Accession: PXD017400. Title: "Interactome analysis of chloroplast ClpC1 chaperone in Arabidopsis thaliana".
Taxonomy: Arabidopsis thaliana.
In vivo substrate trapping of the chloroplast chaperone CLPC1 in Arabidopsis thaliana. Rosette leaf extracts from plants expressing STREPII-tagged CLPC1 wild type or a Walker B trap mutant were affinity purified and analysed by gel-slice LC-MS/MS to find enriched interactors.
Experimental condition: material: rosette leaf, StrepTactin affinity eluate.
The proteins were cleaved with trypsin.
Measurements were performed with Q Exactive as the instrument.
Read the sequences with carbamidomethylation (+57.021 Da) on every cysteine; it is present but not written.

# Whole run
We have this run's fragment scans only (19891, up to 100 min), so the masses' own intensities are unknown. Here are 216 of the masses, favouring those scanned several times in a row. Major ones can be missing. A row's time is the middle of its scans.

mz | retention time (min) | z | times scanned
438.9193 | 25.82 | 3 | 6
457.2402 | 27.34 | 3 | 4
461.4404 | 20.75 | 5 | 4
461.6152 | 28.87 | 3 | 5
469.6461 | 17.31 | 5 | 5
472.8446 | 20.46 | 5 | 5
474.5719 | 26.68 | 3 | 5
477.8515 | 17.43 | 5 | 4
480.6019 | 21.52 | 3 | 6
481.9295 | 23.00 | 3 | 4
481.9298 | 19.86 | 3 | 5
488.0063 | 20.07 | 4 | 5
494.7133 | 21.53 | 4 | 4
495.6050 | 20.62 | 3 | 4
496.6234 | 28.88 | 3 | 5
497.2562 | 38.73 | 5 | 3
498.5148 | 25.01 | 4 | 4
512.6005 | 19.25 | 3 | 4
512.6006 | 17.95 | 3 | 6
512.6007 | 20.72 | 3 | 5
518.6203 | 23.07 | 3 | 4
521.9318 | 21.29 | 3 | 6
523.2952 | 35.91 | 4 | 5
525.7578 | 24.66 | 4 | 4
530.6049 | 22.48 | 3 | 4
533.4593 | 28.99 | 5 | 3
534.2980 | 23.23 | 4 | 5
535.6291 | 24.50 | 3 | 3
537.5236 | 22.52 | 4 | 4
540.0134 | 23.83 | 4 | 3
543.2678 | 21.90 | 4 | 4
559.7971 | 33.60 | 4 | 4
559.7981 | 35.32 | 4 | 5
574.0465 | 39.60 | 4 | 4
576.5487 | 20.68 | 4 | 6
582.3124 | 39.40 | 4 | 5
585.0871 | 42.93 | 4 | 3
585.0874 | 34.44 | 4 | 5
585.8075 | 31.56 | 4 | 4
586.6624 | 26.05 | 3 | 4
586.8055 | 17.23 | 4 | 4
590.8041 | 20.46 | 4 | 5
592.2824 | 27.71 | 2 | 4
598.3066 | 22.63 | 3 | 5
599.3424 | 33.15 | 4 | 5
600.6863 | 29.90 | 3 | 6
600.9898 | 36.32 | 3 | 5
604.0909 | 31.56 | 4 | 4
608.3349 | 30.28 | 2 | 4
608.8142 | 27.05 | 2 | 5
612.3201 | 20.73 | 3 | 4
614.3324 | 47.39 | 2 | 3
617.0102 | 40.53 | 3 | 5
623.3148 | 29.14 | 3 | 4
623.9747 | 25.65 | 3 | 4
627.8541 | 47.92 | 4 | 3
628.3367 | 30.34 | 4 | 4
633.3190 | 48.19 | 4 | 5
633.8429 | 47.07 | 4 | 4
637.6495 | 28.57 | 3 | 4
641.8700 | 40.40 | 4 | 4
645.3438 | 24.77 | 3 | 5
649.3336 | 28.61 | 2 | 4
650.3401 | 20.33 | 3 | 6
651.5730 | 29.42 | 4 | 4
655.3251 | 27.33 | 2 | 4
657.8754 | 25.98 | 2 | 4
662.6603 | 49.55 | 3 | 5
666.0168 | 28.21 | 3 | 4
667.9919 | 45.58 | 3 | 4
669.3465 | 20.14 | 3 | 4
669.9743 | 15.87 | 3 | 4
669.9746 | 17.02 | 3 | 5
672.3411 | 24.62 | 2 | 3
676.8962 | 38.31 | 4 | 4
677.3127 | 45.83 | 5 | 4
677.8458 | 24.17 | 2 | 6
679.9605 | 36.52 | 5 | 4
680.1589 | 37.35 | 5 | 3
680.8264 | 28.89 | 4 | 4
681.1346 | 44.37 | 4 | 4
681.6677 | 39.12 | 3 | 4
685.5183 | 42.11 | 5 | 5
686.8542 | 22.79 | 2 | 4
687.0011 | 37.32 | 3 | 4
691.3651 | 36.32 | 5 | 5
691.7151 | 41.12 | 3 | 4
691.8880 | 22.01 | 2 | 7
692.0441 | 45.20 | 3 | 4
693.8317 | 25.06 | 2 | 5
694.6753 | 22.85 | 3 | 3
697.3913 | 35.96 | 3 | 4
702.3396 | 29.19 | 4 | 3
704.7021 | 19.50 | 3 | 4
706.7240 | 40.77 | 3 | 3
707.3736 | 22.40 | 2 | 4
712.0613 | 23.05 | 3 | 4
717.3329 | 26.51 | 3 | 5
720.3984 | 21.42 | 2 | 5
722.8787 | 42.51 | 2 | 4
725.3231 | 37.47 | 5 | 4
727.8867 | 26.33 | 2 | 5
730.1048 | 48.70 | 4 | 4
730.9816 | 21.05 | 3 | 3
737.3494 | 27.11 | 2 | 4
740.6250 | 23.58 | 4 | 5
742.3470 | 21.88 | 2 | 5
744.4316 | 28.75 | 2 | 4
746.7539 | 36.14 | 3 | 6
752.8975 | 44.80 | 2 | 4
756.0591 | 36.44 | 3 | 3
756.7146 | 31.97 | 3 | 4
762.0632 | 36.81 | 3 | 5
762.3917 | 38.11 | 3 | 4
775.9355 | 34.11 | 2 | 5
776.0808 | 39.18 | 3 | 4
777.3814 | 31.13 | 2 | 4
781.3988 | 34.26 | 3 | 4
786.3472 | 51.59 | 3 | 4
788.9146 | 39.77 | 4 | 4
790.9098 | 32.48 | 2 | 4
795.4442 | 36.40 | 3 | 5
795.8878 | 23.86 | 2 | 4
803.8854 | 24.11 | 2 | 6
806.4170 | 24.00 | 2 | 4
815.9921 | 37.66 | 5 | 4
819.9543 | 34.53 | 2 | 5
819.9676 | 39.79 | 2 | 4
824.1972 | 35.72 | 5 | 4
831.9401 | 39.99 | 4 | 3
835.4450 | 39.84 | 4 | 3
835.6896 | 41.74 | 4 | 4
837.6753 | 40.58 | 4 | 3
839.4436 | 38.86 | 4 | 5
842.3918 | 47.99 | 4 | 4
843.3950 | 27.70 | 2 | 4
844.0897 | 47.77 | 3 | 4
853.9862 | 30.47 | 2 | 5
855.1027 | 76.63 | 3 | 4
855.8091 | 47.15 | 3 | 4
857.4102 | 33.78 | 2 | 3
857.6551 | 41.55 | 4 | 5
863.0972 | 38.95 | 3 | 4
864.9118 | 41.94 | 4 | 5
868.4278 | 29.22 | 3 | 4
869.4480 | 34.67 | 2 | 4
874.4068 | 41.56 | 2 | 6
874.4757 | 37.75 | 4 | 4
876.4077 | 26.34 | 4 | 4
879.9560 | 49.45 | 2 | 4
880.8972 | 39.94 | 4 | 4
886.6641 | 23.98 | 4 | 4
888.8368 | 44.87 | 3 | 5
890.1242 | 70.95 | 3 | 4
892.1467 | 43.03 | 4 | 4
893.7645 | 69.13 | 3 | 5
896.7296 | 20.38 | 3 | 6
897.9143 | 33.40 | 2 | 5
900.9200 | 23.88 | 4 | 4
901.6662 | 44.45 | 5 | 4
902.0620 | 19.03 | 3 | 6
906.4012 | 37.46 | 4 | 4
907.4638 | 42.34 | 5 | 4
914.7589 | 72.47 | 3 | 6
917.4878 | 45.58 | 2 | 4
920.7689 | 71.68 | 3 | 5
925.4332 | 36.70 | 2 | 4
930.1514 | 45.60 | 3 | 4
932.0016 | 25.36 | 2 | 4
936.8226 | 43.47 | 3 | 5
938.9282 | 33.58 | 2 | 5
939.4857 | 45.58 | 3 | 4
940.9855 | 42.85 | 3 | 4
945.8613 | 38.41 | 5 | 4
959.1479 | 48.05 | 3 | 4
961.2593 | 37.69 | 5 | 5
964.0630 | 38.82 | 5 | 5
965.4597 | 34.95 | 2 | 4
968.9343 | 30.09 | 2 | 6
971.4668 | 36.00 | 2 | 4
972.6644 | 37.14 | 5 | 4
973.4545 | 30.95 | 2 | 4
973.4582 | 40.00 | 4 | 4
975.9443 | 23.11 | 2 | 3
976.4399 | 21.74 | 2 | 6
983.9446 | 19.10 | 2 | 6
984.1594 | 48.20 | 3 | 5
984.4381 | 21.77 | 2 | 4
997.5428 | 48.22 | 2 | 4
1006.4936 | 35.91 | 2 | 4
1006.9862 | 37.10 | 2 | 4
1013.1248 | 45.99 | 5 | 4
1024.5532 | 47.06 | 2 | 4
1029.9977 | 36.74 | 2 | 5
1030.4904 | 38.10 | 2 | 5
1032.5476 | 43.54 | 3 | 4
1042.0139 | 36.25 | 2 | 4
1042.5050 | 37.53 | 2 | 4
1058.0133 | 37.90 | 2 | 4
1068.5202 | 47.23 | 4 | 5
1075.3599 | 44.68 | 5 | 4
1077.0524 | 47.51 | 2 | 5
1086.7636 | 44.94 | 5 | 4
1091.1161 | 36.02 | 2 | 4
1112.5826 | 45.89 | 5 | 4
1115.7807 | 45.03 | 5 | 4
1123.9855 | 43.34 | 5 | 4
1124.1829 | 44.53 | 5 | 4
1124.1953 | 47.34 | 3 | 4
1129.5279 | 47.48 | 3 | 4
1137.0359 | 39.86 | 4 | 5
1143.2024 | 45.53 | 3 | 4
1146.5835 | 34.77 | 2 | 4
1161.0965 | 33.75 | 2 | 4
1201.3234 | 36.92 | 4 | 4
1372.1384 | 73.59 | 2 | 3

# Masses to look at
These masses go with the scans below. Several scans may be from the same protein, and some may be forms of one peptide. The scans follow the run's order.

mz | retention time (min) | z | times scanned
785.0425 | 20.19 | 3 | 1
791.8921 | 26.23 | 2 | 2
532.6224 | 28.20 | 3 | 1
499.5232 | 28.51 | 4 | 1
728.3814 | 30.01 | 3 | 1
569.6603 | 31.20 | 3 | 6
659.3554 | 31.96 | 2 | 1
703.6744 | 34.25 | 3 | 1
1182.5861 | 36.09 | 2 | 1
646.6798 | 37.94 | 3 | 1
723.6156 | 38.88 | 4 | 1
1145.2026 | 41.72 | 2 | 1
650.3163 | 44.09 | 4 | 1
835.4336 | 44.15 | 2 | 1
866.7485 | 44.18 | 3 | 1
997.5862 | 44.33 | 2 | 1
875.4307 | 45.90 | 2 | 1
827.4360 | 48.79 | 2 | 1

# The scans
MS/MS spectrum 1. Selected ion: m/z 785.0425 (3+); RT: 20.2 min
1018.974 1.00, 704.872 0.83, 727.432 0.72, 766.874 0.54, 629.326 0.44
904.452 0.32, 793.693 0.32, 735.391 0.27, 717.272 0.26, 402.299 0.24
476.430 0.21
Best hit: TSKPYDEPDGPYVM(ox)KPVEER (prob. 60%)
Protein: Fructokinase-like 2, chloroplastic (FLN2, F4I0K2), if the peptide is right
Ions assigned:
- y5, 629.326
- int(PYDEPD), 717.272
- y13++, 766.874
- y7, 904.452
- y17++, 1018.974

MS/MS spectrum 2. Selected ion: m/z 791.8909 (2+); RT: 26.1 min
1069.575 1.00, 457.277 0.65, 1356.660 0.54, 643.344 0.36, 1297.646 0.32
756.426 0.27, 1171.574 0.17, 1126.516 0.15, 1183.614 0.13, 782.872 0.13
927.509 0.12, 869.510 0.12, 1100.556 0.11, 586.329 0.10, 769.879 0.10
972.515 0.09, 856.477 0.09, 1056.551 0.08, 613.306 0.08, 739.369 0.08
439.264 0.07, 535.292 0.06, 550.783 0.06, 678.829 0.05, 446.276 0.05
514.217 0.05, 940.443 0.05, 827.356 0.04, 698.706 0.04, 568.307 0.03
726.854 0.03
Best hit: YPHHEYLPIEER (prob. 35%)
Protein: F21B7.2 (At1g03390, Q9LR83), if the peptide is right
Ions assigned:
- y5, 643.344
- y6, 756.426
- precursor-H2O++, 782.872
- b6, 827.356
- b7, 940.443

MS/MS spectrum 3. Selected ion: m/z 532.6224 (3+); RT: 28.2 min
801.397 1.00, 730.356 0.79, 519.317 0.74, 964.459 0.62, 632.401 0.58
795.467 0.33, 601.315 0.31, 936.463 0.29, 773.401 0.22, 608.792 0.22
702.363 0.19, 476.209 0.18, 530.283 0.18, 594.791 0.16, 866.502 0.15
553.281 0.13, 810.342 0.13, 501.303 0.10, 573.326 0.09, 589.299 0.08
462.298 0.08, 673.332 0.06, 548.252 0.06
Best hit: MREIAEAYLGTTIK (prob. 99%)
Protein: Heat shock 70 kDa protein 3 (HSP70-3, O65719)
Ions assigned:
- y4, 462.298
- y5-H2O, 501.303
- y5, 519.317
- b4, 530.283
- b5, 601.315
- y6, 632.401
- a6, 702.363
- b6, 730.356
- a7, 773.401
- y7, 795.467
- b7, 801.397
- y8, 866.502
- a8, 936.463
- b8, 964.459

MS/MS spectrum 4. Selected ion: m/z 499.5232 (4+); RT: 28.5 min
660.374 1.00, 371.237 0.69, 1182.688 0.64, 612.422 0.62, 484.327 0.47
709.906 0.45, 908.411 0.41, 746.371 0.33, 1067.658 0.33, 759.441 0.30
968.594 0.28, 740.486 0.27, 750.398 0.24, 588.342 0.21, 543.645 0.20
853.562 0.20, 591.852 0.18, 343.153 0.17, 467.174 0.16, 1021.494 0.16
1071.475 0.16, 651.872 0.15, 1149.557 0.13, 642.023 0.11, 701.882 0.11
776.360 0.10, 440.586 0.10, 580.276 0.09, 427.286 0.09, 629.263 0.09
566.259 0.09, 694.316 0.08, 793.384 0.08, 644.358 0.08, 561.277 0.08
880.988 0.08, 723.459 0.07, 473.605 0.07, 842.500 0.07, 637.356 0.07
Best hit: AYDQVVHDVDLQKLPVR (prob. 99%)
Protein: 1-deoxy-D-xylulose-5-phosphate synthase, chloroplastic (DXS, Q38854)
Ions assigned:
- y3, 371.237
- y7++, 427.286
- y11+++, 440.586
- y12+++, 473.605
- y4, 484.327
- y10++, 591.852
- y5, 612.422
- y16+++, 642.023
- y11-NH3++, 651.872
- y11++, 660.374
- y12++, 709.906
- y6-NH3, 723.459
- y6, 740.486
- y13++, 759.441
- y7, 853.562
- y15++, 880.988
- y8, 968.594
- y9, 1067.658
- y10, 1182.688

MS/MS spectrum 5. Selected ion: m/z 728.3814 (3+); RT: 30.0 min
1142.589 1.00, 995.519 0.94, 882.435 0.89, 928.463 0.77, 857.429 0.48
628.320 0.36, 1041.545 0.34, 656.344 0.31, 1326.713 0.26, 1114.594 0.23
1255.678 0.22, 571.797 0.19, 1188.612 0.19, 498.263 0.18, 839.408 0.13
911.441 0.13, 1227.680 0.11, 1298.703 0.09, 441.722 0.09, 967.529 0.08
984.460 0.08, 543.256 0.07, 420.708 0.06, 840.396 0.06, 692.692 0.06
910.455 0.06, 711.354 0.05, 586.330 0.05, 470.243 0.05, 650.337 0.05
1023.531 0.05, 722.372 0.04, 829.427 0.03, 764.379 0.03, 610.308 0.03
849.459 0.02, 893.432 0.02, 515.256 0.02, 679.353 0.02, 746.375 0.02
Best hit: RQEELPELFLAQTGTGTHR (prob. 99%)
Protein: Pentatricopeptide repeat-containing protein At5g46580, chloroplastic (At5g46580, Q9LS25)
Ions assigned:
- y8-NH3++, 420.708
- b7++, 441.722
- y4, 470.243
- b8++, 498.263
- a4, 515.256
- b4, 543.256
- b9++, 571.797
- y6-H2O, 610.308
- y6, 628.320
- b5, 656.344
- y7-H2O, 711.354
- precursor-H2O+++, 722.372
- y8-H2O, 839.408
- y8-NH3, 840.396
- y8, 857.429
- b7, 882.435
- y9-H2O, 910.455
- y9-NH3, 911.441
- y9, 928.463
- a8, 967.529
- b8, 995.519
- y10-H2O, 1023.531
- y10, 1041.545
- a9, 1114.594
- b9, 1142.589
- y11, 1188.612
- a10, 1227.680
- b10, 1255.678
- b11, 1326.713

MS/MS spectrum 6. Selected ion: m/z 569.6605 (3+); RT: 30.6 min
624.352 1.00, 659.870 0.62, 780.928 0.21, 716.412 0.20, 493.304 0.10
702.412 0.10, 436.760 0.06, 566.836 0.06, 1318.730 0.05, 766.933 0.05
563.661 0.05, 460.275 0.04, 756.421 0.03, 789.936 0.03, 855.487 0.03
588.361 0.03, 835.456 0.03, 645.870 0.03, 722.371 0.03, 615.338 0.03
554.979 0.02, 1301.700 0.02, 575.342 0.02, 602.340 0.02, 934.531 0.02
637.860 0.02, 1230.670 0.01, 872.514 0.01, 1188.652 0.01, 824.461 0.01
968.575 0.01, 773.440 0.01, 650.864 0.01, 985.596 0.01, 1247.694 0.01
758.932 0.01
Best hit: RRPYTVVLFDAIEK (prob. 75%)
Ions assigned:
- b7++, 436.760
- y4, 460.275
- b8++, 493.304
- precursor-H2O+++, 563.661
- b9++, 566.836
- b10-H2O++, 615.338
- b10++, 624.352
- b11-H2O++, 650.864
- b11++, 659.870
- b12++, 716.412
- y6, 722.371
- b6-NH3, 756.421
- y13-H2O++, 766.933
- b6, 773.440
- b13++, 780.928
- y7, 835.456
- b7-NH3, 855.487
- b7, 872.514
- y8, 934.531
- b8-NH3, 968.575
- b8, 985.596
- b10-NH3, 1230.670
- b10, 1247.694
- b11-NH3, 1301.700
- b11, 1318.730

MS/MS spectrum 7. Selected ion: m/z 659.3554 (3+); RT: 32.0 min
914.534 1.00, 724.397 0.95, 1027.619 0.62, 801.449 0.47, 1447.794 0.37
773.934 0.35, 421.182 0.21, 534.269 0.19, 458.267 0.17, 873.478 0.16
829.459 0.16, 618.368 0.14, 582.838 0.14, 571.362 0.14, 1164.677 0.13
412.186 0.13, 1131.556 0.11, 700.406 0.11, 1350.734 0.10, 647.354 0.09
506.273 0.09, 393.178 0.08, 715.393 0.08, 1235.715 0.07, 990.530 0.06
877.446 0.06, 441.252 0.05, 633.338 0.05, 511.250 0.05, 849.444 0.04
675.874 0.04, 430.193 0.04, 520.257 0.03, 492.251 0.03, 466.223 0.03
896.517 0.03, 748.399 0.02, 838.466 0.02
Best hit: ETAQVPDAHIITELPSVR (prob. 99%)
Protein: Pyrophosphate--fructose 6-phosphate 1-phosphotransferase subunit alpha 1 (PFP-ALPHA1, Q9SYP2)
Ions assigned:
- b4-H2O, 412.186
- int(PDAH), 421.182
- b4, 430.193
- y4-NH3, 441.252
- y4, 458.267
- b9-H2O++, 466.223
- b5-H2O, 511.250
- int(PDAHI), 534.269
- y5, 571.362
- y10++, 582.838
- y11++, 618.368
- int(PDAHII), 647.354
- y12++, 675.874
- y6, 700.406
- y13-H2O++, 715.393
- y13++, 724.397
- y14++, 773.934
- y7, 801.449
- y15-NH3++, 829.459
- y16++, 873.478
- y8-H2O, 896.517
- y8, 914.534
- y9, 1027.619
- y10, 1164.677
- y11, 1235.715
- y12, 1350.734
- y13, 1447.794

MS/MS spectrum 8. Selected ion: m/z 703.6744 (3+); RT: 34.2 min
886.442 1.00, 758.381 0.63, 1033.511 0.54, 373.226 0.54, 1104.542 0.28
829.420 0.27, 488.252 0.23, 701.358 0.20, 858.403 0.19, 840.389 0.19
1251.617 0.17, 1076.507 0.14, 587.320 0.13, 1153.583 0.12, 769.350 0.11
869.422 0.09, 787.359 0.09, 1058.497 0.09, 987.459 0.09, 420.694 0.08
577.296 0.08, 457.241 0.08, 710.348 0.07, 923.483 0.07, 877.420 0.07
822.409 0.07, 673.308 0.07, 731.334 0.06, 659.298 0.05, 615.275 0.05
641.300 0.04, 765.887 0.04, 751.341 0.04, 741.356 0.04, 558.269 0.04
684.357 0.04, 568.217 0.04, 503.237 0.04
Best hit: GAAGAESAATAFAFGAGNVDPTR (prob. 99%)
Protein: Subtilisin-like protease SBT1.1 (SBTI1.1, Q84WS0)
Ions assigned:
- y3, 373.226
- y4, 488.252
- y5, 587.320
- b8, 615.275
- y6, 701.358
- y7-NH3, 741.356
- y7, 758.381
- b10-H2O, 769.350
- b10, 787.359
- y8, 829.420
- b11-H2O, 840.389
- b11, 858.403
- y9-NH3, 869.422
- y9, 886.442
- b12-H2O, 987.459
- y10, 1033.511
- b13-H2O, 1058.497
- b13, 1076.507
- y11, 1104.542
- y12, 1251.617

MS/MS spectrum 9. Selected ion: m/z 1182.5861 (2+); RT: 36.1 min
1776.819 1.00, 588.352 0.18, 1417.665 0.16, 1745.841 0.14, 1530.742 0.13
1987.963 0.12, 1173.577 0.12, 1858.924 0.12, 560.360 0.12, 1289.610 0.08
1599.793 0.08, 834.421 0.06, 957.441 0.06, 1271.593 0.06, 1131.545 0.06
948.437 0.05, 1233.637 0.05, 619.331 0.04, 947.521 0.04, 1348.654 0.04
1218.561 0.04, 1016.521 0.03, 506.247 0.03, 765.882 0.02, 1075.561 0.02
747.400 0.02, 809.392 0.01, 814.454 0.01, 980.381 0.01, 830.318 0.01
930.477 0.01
Best hit: (pyro)-QLLLHPESDDSAQLSQIETEK (prob. 99%)
Protein: Pyrophosphate--fructose 6-phosphate 1-phosphotransferase subunit alpha 1 (PFP-ALPHA1, Q9SYP2) (or a close relative)
Ions assigned:
- y4, 506.247
- a5, 560.360
- b5, 588.352
- y5, 619.331
- y6, 747.400
- b14++, 765.882
- b15++, 809.392
- b7, 814.454
- y7, 834.421
- y8-NH3, 930.477
- y8, 947.521
- y17-H2O++, 948.437
- y17++, 957.441
- b9, 1016.521
- y9, 1075.561
- b10, 1131.545
- precursor-H2O++, 1173.577
- b11, 1218.561
- y11, 1233.637
- b12-H2O, 1271.593
- b12, 1289.610
- y12, 1348.654
- b13, 1417.665
- b14, 1530.742
- b16, 1745.841
- y16, 1776.819
- b17, 1858.924
- b18, 1987.963

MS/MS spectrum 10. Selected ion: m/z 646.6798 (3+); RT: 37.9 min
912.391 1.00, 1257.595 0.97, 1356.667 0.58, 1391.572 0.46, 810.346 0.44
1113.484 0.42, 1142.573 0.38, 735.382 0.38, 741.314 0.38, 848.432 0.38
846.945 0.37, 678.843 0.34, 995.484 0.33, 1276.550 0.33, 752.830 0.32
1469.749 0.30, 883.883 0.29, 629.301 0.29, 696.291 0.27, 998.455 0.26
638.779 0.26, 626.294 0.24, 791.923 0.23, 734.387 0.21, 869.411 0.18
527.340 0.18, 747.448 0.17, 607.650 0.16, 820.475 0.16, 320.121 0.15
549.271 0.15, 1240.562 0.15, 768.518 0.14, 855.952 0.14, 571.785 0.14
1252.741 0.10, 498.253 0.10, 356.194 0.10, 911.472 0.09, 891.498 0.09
Best hit: VQQLLVDFFNGKELCK (prob. 99%)
Protein: Heat shock 70 kDa protein 3 (HSP70-3, O65719)
Ions assigned:
- b3, 356.194
- y8++, 498.253
- y4, 549.271
- y9++, 571.785
- y10++, 629.301
- y11++, 678.843
- y6, 734.387
- y12++, 735.382
- y13++, 791.923
- y14-H2O++, 846.945
- y7, 848.432
- y14++, 855.952
- y15-NH3++, 911.472
- y9, 1142.573
- y10-NH3, 1240.562
- y10, 1257.595
- y11, 1356.667
- y12, 1469.749
Probable co-eluting peptide: IGFDLDYDEKDSSYNR [z=3] - y5 626.294, y6 741.314, y7 869.411, y8 998.455, y9 1113.484, y10 1276.550, y11 1391.572

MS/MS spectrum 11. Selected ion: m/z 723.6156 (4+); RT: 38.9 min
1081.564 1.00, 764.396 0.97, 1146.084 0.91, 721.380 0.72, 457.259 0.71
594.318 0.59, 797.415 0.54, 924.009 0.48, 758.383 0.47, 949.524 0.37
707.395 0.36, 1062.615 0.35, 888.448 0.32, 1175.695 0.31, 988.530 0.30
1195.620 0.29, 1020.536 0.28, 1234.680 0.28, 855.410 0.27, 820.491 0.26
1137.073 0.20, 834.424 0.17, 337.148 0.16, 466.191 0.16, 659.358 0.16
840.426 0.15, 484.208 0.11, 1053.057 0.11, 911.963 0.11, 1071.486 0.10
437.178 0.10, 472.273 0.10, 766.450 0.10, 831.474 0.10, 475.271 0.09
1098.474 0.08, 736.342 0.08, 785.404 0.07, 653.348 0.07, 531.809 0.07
Best hit: EVGSEVEGEEGEEKEVLLELLHPGQR (prob. 99%)
Protein: GTP-binding protein OBGC, chloroplastic (OBGL, Q8L7L0)
Ions assigned:
- y4, 457.259
- y8++, 475.271
- b5-H2O, 484.208
- y9++, 531.809
- y5, 594.318
- y17+++, 659.358
- y6, 707.395
- y19+++, 721.380
- y20+++, 764.396
- y13++, 766.450
- y21+++, 797.415
- y7, 820.491
- y22+++, 840.426
- y24+++, 888.448
- y16++, 924.009
- y8, 949.524
- y17++, 988.530
- y18++, 1053.057
- y9, 1062.615
- y19++, 1081.564
- y20-H2O++, 1137.073
- y20++, 1146.084
- y10, 1175.695
- y21++, 1195.620

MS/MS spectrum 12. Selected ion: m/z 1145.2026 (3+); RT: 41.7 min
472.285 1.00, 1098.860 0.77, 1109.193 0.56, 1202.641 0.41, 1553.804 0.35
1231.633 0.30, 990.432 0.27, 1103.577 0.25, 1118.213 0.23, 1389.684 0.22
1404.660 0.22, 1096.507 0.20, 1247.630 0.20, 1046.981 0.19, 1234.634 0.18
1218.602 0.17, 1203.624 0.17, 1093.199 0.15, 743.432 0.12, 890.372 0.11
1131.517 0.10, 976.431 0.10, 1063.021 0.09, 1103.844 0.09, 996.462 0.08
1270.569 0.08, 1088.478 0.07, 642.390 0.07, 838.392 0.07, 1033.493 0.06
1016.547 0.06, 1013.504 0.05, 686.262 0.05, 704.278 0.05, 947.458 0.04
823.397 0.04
Best hit: not identified

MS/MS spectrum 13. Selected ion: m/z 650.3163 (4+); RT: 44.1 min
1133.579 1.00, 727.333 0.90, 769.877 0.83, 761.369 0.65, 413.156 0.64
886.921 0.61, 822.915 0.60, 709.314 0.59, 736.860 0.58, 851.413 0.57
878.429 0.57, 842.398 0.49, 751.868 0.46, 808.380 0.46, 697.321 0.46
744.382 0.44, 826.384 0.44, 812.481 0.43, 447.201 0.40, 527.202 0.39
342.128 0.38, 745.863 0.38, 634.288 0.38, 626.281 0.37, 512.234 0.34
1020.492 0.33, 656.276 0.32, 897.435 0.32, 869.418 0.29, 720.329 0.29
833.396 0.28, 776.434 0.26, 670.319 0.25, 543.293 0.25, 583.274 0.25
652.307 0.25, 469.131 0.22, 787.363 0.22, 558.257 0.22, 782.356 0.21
Best hit: none found

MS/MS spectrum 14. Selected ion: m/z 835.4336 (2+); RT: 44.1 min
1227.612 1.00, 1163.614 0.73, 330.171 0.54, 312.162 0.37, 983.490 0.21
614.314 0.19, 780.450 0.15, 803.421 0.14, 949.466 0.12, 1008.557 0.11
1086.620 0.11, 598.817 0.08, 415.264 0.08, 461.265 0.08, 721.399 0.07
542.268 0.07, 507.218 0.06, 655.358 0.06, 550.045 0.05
Best hit: LTDLPFFDLM(ox)SIGGK (prob. 90%)
Protein: Protoporphyrinogen oxidase 1, chloroplastic (PPOX1, P55826)
Ions assigned:
- b3, 330.171
- y5, 461.265
- y11++, 614.314
- y7, 721.399
- b8, 949.466
- y9, 983.490
- y11-CH4SO, 1163.614
- y11, 1227.612

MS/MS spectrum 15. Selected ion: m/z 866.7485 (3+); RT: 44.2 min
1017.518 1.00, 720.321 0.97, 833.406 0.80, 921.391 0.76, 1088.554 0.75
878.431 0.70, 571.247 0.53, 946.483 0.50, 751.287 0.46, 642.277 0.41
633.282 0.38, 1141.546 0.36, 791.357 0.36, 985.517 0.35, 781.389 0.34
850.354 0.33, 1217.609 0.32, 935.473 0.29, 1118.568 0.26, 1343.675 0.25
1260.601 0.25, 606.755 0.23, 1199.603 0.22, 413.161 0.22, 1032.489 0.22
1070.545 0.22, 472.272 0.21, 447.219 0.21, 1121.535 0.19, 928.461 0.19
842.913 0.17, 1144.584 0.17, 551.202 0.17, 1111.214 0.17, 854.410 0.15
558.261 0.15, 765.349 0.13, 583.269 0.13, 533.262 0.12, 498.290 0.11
Best hit: SINPDEAVAYGAAVQAAILSGEGNEK and an aluminium ion in place of three protons (+23.958 Da), position not fixed by the fragments (prob. 40%)
Protein: Heat shock 70 kDa protein 3 (HSP70-3, O65719) (or a close relative), if the peptide is right
Ions assigned:
- y4, 447.219
- b5, 551.202
- y5-H2O, 558.261
- y6, 633.282
- y7, 720.321
- b7, 751.287
- y8, 833.406
- b8, 850.354
- b9, 921.391
- y9-H2O, 928.461
- y9, 946.483
- y10, 1017.518
- y11-H2O, 1070.545
- y11, 1088.554
- y12-NH3, 1199.603

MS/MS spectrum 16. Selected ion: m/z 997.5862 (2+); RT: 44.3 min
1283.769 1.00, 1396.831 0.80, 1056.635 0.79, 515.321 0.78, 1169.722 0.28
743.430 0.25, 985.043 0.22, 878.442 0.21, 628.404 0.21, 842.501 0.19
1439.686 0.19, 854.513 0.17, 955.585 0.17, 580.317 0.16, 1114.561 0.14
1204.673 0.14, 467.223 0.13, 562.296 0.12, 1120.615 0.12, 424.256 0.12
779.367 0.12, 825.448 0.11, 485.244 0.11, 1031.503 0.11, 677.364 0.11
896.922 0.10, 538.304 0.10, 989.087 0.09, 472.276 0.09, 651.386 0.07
Best hit: ISSPNVLNITLVDLPGITK (prob. 99%)
Protein: Dynamin-related protein 3A (DRP3A, Q8S944)
Ions assigned:
- int(PNVL), 424.256
- y5, 515.321
- b6-H2O, 580.317
- y6, 628.404
- int(PNVLNI), 651.386
- y7, 743.430
- b8, 825.448
- y8, 842.501
- y9, 955.585
- y10, 1056.635
- y11, 1169.722
- y12, 1283.769
- y13, 1396.831

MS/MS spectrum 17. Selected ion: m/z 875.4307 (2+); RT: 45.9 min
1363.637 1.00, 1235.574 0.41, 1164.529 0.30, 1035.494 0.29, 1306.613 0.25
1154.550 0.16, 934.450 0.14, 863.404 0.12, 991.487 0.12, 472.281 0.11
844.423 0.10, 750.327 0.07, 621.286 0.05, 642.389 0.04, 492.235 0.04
Best hit: SLSVGAAETALEEWMR (prob. 99%)
Protein: Pentatricopeptide repeat-containing protein At5g46580, chloroplastic (At5g46580, Q9LS25)
Ions assigned:
- y3, 492.235
- y4, 621.286
- y5, 750.327
- y6, 863.404
- y7, 934.450
- y8, 1035.494
- y9, 1164.529
- y10, 1235.574
- y11, 1306.613
- y12, 1363.637

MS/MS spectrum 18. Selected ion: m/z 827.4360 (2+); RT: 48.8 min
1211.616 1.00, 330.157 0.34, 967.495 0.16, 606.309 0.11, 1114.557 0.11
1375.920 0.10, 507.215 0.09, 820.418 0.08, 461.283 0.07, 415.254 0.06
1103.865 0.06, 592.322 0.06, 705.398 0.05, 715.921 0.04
Relative to scan 14, the neutral mass is about 16.00 Da lighter. Moved by the same mass, divided by the ion's charge: scan 14's y7 to 705.398, y9 to 967.495, y11 to 1211.616, y11++ to 606.309.
Best hit: LTDLPFFDLMSIGGK (prob. 90%)
Protein: Protoporphyrinogen oxidase 1, chloroplastic (PPOX1, P55826)
Ions assigned:
- y6, 592.322
- y11++, 606.309
- y7, 705.398
- y8, 820.418
- y9, 967.495
- y10, 1114.557
- y11, 1211.616

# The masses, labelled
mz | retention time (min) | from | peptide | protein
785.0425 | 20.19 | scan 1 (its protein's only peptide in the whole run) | TSKPYDEPDGPYVM(ox)KPVEER (uncertain) | FLN2, if the peptide is right (rests on one peptide)
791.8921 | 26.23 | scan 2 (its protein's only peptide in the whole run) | YPHHEYLPIEER (only a guess) | F21B7.2 (Q9LR83), if the peptide is right (rests on one peptide)
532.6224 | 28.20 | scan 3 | MREIAEAYLGTTIK | HSP70-3
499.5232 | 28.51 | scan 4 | AYDQVVHDVDLQKLPVR | DXS
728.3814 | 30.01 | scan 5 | RQEELPELFLAQTGTGTHR | At5g46580
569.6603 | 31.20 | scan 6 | RRPYTVVLFDAIEK (uncertain) | -
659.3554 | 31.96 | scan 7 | ETAQVPDAHIITELPSVR | PFP-ALPHA1
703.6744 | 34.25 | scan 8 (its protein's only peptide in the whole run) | GAAGAESAATAFAFGAGNVDPTR | SBTI1.1 (rests on one peptide)
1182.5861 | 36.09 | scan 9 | (pyro)-QLLLHPESDDSAQLSQIETEK | PFP-ALPHA1 (or a close relative)
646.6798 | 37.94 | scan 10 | VQQLLVDFFNGKELCK | HSP70-3
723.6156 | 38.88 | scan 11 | EVGSEVEGEEGEEKEVLLELLHPGQR | OBGL
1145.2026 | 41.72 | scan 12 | unknown | -
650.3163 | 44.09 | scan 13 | unknown | -
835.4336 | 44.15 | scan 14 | LTDLPFFDLM(ox)SIGGK | PPOX1
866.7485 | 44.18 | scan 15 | SINPDEAVAYGAAVQAAILSGEGNEK plus an aluminium ion in place of three protons (+23.958 Da), site not determined (only a guess) | HSP70-3 (or a close relative), if the peptide is right
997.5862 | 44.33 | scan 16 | ISSPNVLNITLVDLPGITK | DRP3A
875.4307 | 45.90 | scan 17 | SLSVGAAETALEEWMR | At5g46580
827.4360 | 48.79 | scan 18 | LTDLPFFDLMSIGGK | PPOX1

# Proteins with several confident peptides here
- Scans 3 and 10: 2 peptides of Heat shock 70 kDa protein 3 (HSP70-3, O65719). These scans cover residues 131-144 and 352-367 of its 649 residues. Scan 15 may belong here too.
- Scans 5 and 17: 2 peptides of Pentatricopeptide repeat-containing protein At5g46580, chloroplastic (At5g46580, Q9LS25). These scans cover residues 618-633 and 641-659 of its 711 residues.
- Scans 7 and 9: 2 peptides of Pyrophosphate--fructose 6-phosphate 1-phosphotransferase subunit alpha 1 (PFP-ALPHA1, Q9SYP2). These scans cover residues 71-88 and 377-397 of its 614 residues. 1 of the peptides could also come from a close relative.